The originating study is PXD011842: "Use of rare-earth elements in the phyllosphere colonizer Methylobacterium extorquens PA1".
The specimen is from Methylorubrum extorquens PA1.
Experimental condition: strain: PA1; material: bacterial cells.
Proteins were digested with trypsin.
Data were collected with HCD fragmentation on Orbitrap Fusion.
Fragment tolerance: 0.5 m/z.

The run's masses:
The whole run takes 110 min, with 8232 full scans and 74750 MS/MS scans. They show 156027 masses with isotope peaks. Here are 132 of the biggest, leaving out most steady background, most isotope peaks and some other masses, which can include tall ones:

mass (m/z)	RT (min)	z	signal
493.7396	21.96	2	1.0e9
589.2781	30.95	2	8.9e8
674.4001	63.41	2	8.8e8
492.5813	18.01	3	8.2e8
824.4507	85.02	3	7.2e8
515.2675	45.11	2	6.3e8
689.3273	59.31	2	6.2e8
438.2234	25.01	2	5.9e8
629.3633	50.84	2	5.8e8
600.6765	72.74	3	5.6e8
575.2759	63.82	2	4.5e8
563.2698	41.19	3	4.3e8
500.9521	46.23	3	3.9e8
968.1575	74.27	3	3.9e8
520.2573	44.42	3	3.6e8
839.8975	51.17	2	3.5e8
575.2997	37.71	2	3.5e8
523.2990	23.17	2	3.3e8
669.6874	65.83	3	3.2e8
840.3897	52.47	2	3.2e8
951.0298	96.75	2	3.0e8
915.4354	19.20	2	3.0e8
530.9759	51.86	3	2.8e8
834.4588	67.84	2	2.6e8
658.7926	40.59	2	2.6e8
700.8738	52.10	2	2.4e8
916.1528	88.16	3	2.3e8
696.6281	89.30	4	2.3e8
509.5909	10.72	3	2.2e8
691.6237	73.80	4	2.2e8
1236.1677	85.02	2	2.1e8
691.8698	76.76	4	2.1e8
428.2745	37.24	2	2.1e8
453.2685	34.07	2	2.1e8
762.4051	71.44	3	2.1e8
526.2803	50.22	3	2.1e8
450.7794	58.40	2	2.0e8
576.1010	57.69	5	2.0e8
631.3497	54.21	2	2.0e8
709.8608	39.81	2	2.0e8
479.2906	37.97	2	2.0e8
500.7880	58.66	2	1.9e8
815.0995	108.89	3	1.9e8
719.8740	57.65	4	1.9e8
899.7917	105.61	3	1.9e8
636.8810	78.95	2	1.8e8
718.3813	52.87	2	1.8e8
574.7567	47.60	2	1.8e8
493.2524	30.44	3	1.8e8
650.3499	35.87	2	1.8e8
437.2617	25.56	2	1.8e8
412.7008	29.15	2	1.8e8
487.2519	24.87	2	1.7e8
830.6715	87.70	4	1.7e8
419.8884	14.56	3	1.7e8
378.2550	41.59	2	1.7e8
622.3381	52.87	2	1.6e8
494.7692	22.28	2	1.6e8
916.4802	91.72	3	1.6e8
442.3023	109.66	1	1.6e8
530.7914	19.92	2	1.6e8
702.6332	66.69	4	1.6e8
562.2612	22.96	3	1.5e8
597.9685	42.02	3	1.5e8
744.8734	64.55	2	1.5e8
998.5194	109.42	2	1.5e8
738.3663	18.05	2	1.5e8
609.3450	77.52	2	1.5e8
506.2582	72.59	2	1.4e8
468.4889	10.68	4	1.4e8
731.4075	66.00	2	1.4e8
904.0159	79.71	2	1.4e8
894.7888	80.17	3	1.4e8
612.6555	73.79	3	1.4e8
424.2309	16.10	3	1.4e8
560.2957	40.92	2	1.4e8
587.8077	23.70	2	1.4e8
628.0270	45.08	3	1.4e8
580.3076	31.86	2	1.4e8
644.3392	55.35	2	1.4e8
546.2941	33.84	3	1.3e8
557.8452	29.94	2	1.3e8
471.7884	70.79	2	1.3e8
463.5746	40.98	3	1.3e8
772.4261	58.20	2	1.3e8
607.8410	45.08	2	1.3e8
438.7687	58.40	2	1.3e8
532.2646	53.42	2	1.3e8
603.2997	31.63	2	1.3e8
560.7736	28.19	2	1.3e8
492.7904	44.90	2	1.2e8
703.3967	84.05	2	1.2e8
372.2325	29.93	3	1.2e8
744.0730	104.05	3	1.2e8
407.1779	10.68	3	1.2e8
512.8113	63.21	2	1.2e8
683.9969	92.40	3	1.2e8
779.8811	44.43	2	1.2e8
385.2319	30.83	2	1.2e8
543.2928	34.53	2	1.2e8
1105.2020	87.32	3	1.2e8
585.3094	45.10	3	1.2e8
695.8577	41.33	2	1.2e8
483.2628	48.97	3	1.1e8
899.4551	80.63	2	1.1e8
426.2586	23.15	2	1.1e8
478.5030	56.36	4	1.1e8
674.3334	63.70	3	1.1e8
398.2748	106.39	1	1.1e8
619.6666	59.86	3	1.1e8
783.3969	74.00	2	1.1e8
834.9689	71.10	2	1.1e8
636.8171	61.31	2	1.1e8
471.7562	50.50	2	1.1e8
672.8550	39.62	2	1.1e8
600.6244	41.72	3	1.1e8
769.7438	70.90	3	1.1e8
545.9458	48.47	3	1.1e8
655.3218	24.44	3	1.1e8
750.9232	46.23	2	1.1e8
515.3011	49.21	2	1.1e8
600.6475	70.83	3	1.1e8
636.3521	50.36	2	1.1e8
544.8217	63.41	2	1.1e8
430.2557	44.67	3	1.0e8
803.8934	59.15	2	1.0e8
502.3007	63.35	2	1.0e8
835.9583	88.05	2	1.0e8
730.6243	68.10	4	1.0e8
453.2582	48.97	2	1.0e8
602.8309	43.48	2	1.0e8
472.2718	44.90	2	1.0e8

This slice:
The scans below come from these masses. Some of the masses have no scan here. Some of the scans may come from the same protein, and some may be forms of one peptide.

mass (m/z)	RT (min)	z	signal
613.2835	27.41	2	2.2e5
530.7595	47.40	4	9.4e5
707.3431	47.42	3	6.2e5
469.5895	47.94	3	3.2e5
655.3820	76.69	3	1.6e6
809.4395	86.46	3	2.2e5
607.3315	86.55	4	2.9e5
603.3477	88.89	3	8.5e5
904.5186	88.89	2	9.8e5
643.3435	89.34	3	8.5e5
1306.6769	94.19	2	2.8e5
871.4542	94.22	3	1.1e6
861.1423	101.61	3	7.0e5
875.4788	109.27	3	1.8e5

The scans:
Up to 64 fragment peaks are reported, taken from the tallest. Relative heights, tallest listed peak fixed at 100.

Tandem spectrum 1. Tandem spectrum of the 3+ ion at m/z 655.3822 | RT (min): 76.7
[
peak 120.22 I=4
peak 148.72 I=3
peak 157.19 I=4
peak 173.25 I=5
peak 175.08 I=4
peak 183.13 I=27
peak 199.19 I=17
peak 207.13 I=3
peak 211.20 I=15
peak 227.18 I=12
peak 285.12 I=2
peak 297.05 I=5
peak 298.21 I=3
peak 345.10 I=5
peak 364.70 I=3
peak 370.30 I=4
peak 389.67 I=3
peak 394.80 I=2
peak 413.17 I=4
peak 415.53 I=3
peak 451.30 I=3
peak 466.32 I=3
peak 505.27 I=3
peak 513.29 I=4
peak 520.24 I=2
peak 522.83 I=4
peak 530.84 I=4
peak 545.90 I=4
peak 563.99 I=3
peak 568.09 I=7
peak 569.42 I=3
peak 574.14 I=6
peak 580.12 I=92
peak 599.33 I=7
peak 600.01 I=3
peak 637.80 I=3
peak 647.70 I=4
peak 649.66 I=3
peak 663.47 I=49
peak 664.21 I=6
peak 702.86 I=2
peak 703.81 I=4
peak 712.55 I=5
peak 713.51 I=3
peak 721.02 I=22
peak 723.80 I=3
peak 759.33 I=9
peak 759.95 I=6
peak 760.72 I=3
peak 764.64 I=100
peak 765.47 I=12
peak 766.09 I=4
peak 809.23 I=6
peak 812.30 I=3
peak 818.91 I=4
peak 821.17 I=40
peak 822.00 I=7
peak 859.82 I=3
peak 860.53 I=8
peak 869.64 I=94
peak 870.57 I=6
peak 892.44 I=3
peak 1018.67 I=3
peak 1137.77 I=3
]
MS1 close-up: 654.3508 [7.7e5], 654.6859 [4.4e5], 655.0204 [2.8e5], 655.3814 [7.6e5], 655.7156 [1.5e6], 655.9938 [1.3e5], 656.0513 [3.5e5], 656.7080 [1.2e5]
Best match: LIPLSDGAGEIVALGAGVRR
How sure: 90%
Source protein: a variant or close relative of Alcohol dehydrogenase zinc-binding domain protein (Mchl_3470, B7KUR1, Methylorubrum extorquens)
Fragment annotation: y1 = 175.08; a2 = 199.19; b2 = 227.18; y18 3+ = 580.12; y12 2+ = 599.33; y14 2+ = 663.47; y15 2+ = 721.02; b17-H2O 2+ or b17-NH3 2+ = 759.33; y16 2+ = 764.64; y17 2+ = 821.17; y18 2+ = 869.64

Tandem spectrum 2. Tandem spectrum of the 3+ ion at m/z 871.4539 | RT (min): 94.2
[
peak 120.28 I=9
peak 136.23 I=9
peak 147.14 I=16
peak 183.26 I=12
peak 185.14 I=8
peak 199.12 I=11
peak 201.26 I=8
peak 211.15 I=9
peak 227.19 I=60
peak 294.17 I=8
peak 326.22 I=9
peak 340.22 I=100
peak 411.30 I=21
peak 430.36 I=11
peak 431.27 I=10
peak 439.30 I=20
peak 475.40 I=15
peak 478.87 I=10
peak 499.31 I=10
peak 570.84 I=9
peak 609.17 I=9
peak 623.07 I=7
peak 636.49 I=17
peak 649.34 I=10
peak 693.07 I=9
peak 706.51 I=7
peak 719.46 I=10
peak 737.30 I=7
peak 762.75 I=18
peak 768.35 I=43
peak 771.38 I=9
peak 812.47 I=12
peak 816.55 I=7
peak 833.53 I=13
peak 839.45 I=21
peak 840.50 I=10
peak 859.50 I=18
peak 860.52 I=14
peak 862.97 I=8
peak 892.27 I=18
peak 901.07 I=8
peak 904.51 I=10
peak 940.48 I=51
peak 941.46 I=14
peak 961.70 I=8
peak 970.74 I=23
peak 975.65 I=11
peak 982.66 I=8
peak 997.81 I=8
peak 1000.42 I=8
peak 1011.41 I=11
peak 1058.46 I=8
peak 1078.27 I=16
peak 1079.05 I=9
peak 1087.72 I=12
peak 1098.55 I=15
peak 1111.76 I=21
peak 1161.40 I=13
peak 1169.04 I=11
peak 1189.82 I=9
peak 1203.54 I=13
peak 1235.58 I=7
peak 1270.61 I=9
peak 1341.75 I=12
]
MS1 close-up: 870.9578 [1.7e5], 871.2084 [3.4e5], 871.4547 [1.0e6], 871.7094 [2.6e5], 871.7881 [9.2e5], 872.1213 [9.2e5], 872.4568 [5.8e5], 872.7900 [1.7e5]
Best match: ILLVPLYPQYAAATSATAC[+57.0215]DQAFK
How sure: 99%
Source protein: Ferrochelatase (hemH, A0AAX3WL88, Methylorubrum extorquens)
Fragment annotation: immonium Y = 136.23; y1 = 147.14; y3 2+ = 183.26; a2 = 199.12; b2 = 227.19; y2 = 294.17; b3 = 340.22; b4 = 439.30; y6 = 768.35; b7 = 812.47; y7 = 839.45; y7 M+1 = 840.50; y17 2+ = 901.07; y8 = 940.48; y8 M+1 = 941.46; y18 2+ = 982.66; y9 = 1011.41; y20 2+ = 1087.72; y10 = 1098.55; y12 = 1270.61; y13 = 1341.75

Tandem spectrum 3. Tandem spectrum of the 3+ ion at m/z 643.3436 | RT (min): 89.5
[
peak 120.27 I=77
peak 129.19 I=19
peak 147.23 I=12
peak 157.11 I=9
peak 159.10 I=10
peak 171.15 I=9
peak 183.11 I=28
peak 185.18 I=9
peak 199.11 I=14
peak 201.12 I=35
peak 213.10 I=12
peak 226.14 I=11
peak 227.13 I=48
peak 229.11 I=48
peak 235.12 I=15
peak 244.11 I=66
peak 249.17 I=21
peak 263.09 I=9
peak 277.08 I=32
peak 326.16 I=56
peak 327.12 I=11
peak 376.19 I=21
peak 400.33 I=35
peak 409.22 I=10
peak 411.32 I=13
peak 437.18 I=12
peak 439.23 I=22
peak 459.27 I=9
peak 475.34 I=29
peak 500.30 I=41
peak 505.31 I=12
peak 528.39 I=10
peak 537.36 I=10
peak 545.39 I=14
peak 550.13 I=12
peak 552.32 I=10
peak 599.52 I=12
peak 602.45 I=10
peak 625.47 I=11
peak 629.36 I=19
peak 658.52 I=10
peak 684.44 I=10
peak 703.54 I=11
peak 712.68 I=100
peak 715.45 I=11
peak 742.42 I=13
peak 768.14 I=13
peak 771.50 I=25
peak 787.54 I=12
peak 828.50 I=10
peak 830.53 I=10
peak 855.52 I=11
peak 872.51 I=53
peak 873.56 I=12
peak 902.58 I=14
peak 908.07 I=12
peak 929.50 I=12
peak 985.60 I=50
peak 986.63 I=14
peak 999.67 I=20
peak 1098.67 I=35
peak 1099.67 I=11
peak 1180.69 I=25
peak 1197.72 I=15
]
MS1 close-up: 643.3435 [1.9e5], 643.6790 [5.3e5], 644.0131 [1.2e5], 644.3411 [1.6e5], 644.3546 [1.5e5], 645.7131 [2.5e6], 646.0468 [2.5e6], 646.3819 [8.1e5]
Best match: LDFEPEVILTSFHGVPK
How sure: 99%
Source protein: Ferrochelatase (hemH, A0AAX3WL88, Methylorubrum extorquens)
Fragment annotation: immonium F = 120.27; y1 = 147.23; a2 = 201.12; y2-NH3 = 227.13; b2 = 229.11; y2 = 244.11; b3 = 376.19; y4 = 400.33; b4 = 505.31; y5 = 537.36; y10 2+ = 550.13; y11 2+ = 599.52; b5 = 602.45; y6 = 684.44; y13 2+ = 712.68; y14-H2O 2+ = 768.14; y7 = 771.50; b7 = 830.53; y8 = 872.51; y8 M+1 = 873.56; y16 2+ = 908.07; y9 = 985.60; y9 M+1 = 986.63; y10 = 1098.67; y10 M+1 = 1099.67; y11-NH3 = 1180.69; y11 = 1197.72

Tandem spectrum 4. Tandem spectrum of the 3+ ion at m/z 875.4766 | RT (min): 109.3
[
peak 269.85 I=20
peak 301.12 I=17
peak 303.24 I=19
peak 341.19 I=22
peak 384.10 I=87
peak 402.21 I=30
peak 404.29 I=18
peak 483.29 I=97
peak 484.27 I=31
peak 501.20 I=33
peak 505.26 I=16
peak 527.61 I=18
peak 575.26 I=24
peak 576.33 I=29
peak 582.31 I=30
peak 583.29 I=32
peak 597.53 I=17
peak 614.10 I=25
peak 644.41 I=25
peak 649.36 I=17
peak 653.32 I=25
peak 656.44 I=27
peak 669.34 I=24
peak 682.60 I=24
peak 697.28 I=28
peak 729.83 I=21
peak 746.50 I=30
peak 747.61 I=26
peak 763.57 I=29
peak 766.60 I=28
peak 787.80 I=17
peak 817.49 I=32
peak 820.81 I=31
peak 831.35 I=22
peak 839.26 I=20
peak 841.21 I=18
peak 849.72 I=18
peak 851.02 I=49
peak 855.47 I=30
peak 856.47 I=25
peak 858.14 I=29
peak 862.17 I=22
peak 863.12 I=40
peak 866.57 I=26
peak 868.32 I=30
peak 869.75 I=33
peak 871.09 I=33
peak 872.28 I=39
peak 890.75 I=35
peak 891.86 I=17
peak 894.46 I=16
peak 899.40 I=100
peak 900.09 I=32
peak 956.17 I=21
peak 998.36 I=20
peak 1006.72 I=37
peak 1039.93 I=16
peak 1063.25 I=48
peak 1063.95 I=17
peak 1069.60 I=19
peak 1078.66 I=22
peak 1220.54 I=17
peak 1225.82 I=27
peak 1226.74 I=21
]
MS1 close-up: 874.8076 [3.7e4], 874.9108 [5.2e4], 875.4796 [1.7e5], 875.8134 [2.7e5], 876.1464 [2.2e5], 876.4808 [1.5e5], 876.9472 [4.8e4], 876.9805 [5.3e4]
Best match: [+43.0058]-AGETVLTLGTGGVSIFAIQLAHAAGAR
How sure: 85%
Source protein: Alcohol dehydrogenase zinc-binding domain protein (Mchl_3470, B7KUR1, Methylorubrum extorquens)
Fragment annotation: b3 = 301.12; y3 = 303.24; b4-H2O or y8 2+ = 384.10; b4 = 402.21; b5-H2O = 483.29; b5-H2O M+1 = 484.27; b5 = 501.20; y6 = 582.31; y7 = 653.32; b7-H2O = 697.28; y8 = 766.60; prec-H2O 3+ = 869.75; y9 = 894.46; y19 2+ = 899.40; y11 = 1078.66; y12 or b26 2+ = 1225.82

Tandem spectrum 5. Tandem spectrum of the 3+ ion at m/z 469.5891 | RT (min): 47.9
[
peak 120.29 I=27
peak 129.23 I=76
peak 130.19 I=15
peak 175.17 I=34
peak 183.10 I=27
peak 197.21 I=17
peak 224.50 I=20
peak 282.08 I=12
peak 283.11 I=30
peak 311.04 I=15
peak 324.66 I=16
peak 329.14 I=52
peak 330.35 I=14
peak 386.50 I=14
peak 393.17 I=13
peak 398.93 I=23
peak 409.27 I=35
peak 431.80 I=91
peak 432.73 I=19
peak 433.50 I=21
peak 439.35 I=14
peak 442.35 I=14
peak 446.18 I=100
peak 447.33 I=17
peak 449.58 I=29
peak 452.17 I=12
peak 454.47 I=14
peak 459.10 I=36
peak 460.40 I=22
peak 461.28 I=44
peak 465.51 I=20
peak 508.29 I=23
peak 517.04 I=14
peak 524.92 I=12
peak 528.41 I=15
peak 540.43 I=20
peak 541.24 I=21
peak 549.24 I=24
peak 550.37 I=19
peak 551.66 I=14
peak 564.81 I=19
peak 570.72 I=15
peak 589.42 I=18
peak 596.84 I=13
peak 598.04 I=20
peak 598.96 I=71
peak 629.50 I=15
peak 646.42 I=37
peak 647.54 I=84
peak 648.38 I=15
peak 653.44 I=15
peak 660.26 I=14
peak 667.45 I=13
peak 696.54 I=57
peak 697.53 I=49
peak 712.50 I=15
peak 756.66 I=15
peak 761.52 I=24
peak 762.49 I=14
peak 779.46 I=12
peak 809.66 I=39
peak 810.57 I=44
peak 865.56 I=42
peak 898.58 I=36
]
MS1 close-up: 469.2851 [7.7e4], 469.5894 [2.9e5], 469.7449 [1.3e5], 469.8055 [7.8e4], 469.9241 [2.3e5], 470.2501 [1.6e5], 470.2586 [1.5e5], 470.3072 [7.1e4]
Best match: IPGQIHDGFLPGR
How sure: 99%
Source protein: Mth938-like domain-containing protein (KEC54_23680, A0A2N9AKE1, Methylorubrum extorquens)
Fragment annotation: immonium F = 120.29; y1 = 175.17; a2 = 183.10; y3 = 329.14; y4 = 442.35; y10 2+ = 570.72; y5 = 589.42; y11 2+ = 598.96; y6 or b6 = 646.42; y12 2+ = 647.54; y7 or b7 = 761.52; y8 = 898.58

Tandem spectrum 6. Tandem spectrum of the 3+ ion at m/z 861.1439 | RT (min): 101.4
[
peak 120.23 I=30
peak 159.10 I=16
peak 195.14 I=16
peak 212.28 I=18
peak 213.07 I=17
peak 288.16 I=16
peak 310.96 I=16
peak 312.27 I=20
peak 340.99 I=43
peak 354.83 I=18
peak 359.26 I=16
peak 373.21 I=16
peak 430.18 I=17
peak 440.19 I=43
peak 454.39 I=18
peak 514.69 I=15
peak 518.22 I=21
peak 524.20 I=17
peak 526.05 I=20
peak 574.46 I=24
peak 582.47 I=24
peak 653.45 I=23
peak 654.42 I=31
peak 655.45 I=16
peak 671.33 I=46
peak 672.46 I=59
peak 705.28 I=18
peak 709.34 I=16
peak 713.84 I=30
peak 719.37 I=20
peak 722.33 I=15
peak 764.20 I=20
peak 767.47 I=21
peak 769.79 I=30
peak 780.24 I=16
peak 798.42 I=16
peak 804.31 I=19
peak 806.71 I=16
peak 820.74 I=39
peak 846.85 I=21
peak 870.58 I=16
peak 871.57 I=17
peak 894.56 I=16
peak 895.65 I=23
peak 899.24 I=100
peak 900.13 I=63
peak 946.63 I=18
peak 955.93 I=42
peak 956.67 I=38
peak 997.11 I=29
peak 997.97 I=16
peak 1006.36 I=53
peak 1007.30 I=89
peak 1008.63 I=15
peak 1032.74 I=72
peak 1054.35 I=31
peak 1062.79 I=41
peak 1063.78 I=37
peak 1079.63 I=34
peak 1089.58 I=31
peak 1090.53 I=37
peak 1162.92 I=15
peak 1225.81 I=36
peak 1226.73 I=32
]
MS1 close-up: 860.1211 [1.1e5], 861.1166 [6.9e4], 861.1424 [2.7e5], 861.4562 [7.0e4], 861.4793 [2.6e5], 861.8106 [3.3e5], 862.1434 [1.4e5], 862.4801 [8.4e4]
Relative to scan 4, this peptide measures about 43.00 Da lighter. Recurring here: scan 4's y6, y7, y9 and y19 2+. Moved by the same mass: that scan's b4 to 359.26.
Best match: AGETVLTLGTGGVSIFAIQLAHAAGAR
How sure: 99%
Source protein: Alcohol dehydrogenase zinc-binding domain protein (Mchl_3470, B7KUR1, Methylorubrum extorquens)
Fragment annotation: immonium F = 120.23; b4 = 359.26; y6 = 582.47; y7 = 653.45; b7-H2O = 654.42; b7-H2O M+1 = 655.45; y21 3+ = 671.33; b7 = 672.46; y14 2+ = 713.84; b8-H2O = 767.47; y18 2+ = 870.58; y9 = 894.56; y19 2+ = 899.24; y20-H2O 2+ = 946.63; y20 2+ = 955.93; y21 2+ = 1006.36; y22 2+ = 1062.79; y24 2+ = 1162.92; y12 = 1225.81; y12 M+1 = 1226.73

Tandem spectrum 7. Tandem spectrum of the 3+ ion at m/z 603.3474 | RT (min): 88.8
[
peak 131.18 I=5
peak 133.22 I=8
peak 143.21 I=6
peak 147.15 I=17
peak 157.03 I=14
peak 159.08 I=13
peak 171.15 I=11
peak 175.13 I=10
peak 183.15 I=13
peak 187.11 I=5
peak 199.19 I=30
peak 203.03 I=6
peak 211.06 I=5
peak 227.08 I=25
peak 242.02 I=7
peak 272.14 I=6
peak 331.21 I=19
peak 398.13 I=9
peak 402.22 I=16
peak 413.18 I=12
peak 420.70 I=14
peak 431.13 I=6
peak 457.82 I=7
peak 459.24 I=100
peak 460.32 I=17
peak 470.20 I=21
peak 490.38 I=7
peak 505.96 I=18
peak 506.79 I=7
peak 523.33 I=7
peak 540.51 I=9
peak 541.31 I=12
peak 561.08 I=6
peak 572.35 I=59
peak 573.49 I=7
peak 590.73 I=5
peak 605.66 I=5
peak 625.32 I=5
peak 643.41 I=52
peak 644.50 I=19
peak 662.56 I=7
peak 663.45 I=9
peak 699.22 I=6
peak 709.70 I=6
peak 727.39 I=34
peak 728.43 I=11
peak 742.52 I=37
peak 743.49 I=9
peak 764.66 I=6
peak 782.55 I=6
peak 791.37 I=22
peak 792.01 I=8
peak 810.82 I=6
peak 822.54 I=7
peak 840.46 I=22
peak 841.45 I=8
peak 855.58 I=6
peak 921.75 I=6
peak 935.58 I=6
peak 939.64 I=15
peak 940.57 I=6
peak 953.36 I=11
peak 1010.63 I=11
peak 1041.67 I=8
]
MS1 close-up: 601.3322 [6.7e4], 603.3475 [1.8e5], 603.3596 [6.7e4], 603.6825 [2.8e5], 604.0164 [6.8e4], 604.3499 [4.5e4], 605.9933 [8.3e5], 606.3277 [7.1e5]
Relative to scan 1, this peptide measures about 156.10 Da lighter. The peaks in common include that scan's b2 and y1. Shifted by that mass, divided by the ion's charge: scan 1's y18 2+ to 791.37 (y17 2+ here).
Best match: LIPLSDGAGEIVALGAGVR
How sure: 99%
Source protein: a variant or close relative of Alcohol dehydrogenase zinc-binding domain protein (Mchl_3470, B7KUR1, Methylorubrum extorquens)
Fragment annotation: y1 = 175.13; a2 = 199.19; b2 = 227.08; y3 = 331.21; y4 = 402.22; b9 2+ = 413.18; y5 = 459.24; y5 M+1 = 460.32; y6 = 572.35; y6 M+1 = 573.49; y7-H2O = 625.32; y7 = 643.41; y7 M+1 = 644.50; y8 = 742.52; y8 M+1 = 743.49; y17-H2O 2+ = 782.55; y17 2+ = 791.37; y9 = 855.58; b10 = 953.36; y11 = 1041.67

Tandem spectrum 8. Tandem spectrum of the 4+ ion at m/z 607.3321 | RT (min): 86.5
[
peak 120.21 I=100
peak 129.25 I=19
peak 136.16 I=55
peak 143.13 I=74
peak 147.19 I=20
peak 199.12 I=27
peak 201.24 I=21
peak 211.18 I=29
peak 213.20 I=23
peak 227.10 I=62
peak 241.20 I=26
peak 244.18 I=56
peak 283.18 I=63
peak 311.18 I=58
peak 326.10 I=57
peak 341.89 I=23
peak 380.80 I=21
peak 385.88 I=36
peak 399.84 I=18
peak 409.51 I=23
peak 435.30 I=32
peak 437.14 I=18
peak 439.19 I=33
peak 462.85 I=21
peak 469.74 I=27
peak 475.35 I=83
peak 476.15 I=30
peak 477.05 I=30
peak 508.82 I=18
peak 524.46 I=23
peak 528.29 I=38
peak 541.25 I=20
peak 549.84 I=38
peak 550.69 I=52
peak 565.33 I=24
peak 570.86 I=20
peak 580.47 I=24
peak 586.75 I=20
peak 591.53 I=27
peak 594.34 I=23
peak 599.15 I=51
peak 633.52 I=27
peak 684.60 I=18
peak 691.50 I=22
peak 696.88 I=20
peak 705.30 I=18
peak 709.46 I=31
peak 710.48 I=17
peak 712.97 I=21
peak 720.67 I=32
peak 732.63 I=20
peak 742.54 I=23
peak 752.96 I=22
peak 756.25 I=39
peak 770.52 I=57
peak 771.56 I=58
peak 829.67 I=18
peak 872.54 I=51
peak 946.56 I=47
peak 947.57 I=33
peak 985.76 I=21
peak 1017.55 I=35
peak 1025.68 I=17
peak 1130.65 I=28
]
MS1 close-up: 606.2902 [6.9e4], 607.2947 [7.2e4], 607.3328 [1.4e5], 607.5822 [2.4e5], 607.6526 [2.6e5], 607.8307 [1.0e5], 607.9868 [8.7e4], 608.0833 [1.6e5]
Compared with scan 3, this peptide measures about 498.29 Da heavier. The peaks in common include scan 3's y1, y2, y6, y7, y8, y9 and y10 2+.
Best match: EGLAKLDFEPEVILTSFHGVPK
How sure: 99%
Source protein: Ferrochelatase (hemH, A0AAX3WL88, Methylorubrum extorquens)
Fragment annotation: immonium F = 120.21; y1-H2O = 129.25; y1 = 147.19; y2 = 244.18; y13 3+ = 475.35; y10 2+ = 549.84; b10 2+ = 550.69; b6-H2O = 594.34; y6 = 684.60; b7-H2O = 709.46; b7-H2O M+1 = 710.48; y7 = 771.56; y8 = 872.54; y9 = 985.76

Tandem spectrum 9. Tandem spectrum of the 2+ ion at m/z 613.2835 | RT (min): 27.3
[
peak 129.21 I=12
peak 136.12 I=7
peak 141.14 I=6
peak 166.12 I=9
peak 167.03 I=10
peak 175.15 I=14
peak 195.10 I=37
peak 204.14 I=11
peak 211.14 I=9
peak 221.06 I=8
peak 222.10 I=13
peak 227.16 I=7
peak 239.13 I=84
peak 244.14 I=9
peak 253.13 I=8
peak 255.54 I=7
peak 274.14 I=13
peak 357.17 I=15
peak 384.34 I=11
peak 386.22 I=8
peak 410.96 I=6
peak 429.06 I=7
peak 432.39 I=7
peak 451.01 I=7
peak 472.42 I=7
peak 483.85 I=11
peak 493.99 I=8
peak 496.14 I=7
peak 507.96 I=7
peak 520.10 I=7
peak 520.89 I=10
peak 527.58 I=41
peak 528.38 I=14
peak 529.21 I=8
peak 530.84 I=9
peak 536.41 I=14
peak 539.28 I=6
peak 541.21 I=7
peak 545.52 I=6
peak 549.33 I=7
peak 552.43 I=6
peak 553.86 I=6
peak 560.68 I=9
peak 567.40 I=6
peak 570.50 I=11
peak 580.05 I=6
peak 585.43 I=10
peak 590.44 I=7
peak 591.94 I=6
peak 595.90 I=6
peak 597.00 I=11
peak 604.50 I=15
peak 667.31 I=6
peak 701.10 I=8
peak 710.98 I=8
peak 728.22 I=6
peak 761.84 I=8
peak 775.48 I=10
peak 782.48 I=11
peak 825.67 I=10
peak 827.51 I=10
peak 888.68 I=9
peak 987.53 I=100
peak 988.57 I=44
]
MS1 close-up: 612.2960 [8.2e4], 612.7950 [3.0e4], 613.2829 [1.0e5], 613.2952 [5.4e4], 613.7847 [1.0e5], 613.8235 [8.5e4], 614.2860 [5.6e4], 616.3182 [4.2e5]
Best match: THPDWEGEVR
How sure: 60%
Source protein: Alcohol dehydrogenase zinc-binding domain protein (Mchl_3470, B7KUR1, Methylorubrum extorquens), if the peptide is right
Fragment annotation: y1 = 175.15; a2 = 211.14; b2-H2O = 221.06; b2 = 239.13; y2 = 274.14; y3-NH3 = 386.22; prec-H2O 2+ = 604.50; y6 = 775.48; y8 = 987.53; y8 M+1 = 988.57

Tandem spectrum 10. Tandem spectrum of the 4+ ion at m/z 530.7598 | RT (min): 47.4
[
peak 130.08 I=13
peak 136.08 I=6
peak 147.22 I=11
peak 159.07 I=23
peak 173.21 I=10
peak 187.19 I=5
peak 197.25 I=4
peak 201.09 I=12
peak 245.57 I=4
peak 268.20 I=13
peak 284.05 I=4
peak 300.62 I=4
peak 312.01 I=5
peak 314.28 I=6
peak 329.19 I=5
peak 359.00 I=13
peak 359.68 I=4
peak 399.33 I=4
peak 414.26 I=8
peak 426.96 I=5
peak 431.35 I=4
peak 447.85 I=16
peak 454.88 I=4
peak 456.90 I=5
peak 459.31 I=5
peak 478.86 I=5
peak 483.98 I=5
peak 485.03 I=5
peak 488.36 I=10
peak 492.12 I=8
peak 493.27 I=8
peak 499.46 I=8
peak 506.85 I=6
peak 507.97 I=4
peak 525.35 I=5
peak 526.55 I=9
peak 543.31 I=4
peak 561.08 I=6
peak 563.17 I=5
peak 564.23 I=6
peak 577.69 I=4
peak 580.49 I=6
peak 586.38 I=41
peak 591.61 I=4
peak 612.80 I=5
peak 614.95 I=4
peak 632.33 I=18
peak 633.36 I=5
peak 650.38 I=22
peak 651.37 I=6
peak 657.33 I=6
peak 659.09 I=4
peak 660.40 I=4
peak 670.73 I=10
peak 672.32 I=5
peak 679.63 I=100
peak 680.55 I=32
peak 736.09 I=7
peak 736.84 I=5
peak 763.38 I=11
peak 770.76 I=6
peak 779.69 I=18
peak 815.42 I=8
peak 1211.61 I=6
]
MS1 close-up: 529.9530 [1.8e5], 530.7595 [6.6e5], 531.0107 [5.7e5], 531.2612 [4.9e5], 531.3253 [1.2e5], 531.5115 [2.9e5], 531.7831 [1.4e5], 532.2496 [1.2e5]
Best match: GRDYASIWNNERDEGPLK
How sure: 99%
Source protein: Ferrochelatase (hemH, A0AAX3WL88, Methylorubrum extorquens)
Fragment annotation: y1-NH3 = 130.08; immonium Y = 136.08; y1 = 147.22; immonium W = 159.07; b3 = 329.19; y4 = 414.26; b12 3+ = 488.36; b4 = 492.12; y5-H2O = 525.35; y5 = 543.31; b5 = 563.17; y10 2+ = 586.38; b6-H2O = 632.33; b6 = 650.38; b6 M+1 = 651.37; y11-H2O 2+ or y11-NH3 2+ = 670.73; y11 2+ = 679.63; y12 2+ = 736.09; b7 = 763.38; y13 2+ = 779.69

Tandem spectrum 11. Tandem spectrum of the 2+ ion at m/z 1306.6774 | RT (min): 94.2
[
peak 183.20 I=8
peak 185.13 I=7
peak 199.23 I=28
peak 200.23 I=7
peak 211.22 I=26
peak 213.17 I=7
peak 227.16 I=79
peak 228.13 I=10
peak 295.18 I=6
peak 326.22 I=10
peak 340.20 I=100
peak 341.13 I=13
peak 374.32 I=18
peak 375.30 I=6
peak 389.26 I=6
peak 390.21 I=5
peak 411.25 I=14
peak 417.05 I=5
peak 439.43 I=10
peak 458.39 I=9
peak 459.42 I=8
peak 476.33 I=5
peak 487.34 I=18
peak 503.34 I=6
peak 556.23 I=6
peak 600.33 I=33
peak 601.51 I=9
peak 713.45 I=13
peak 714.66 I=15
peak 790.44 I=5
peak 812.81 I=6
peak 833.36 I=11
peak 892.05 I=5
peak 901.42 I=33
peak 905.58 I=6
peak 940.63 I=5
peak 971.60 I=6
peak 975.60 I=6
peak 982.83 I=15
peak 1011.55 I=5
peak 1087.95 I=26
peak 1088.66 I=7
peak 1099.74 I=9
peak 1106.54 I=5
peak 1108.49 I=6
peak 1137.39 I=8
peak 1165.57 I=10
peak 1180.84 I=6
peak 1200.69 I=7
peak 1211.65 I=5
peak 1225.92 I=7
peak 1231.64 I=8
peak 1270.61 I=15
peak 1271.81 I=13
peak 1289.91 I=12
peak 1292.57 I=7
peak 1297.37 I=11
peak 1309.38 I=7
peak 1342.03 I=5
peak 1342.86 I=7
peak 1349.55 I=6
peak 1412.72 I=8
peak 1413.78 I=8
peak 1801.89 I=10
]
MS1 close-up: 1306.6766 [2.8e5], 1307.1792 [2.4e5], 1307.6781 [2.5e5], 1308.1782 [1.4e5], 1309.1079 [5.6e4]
Same neutral mass as scan 2, in a different charge state and at about the same time. Shared peaks include that scan's b2, b3, b4, y8, y9, y12, y18 2+ and y20 2+.
Best match: ILLVPLYPQYAAATSATAC[+57.0215]DQAFK
How sure: 90%
Source protein: Ferrochelatase (hemH, A0AAX3WL88, Methylorubrum extorquens)
Fragment annotation: a2 = 199.23; b2 = 227.16; b3 = 340.20; b4 = 439.43; y4-NH3 = 476.33; y17-H2O 2+ = 892.05; y8 = 940.63; y18 2+ = 982.83; y9 = 1011.55; y20 2+ = 1087.95; b10 = 1200.69; y12 = 1270.61; b11 = 1271.81; b12 = 1342.86; y14 = 1412.72

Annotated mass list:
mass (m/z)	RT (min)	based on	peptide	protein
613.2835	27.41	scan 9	THPDWEGEVR (uncertain)	Alcohol dehydrogenase zinc-binding domain protein (B7KUR1), if the peptide is right
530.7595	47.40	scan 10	GRDYASIWNNERDEGPLK	hemH
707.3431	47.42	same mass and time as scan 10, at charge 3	GRDYASIWNNERDEGPLK	hemH
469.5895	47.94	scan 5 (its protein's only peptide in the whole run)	IPGQIHDGFLPGR	Mth938-like domain-containing protein (A0A2N9AKE1) (rests on one peptide)
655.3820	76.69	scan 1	LIPLSDGAGEIVALGAGVRR	a variant or close relative of Alcohol dehydrogenase zinc-binding domain protein (B7KUR1)
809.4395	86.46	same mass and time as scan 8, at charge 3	EGLAKLDFEPEVILTSFHGVPK	hemH
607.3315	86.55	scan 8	EGLAKLDFEPEVILTSFHGVPK	hemH
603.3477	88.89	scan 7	LIPLSDGAGEIVALGAGVR	a variant or close relative of Alcohol dehydrogenase zinc-binding domain protein (B7KUR1)
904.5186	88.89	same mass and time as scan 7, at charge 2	LIPLSDGAGEIVALGAGVR	a variant or close relative of Alcohol dehydrogenase zinc-binding domain protein (B7KUR1)
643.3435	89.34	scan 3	LDFEPEVILTSFHGVPK	hemH
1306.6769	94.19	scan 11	ILLVPLYPQYAAATSATAC[+57.0215]DQAFK	hemH
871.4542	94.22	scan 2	ILLVPLYPQYAAATSATAC[+57.0215]DQAFK	hemH
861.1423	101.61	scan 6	AGETVLTLGTGGVSIFAIQLAHAAGAR	Alcohol dehydrogenase zinc-binding domain protein (B7KUR1)
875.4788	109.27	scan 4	[+43.0058]-AGETVLTLGTGGVSIFAIQLAHAAGAR	Alcohol dehydrogenase zinc-binding domain protein (B7KUR1)

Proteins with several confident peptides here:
- Scans 1, 4, 6 and 7: 3 peptides of Alcohol dehydrogenase zinc-binding domain protein (Mchl_3470, B7KUR1, Methylorubrum extorquens) or of its close relatives. Scan 9 may belong here too.
- Scans 2, 3, 8, 10 and 11: 4 peptides of Ferrochelatase (hemH, A0AAX3WL88, Methylorubrum extorquens). These scans cover residues 90-107, 153-176 and 209-230 of its 356 residues.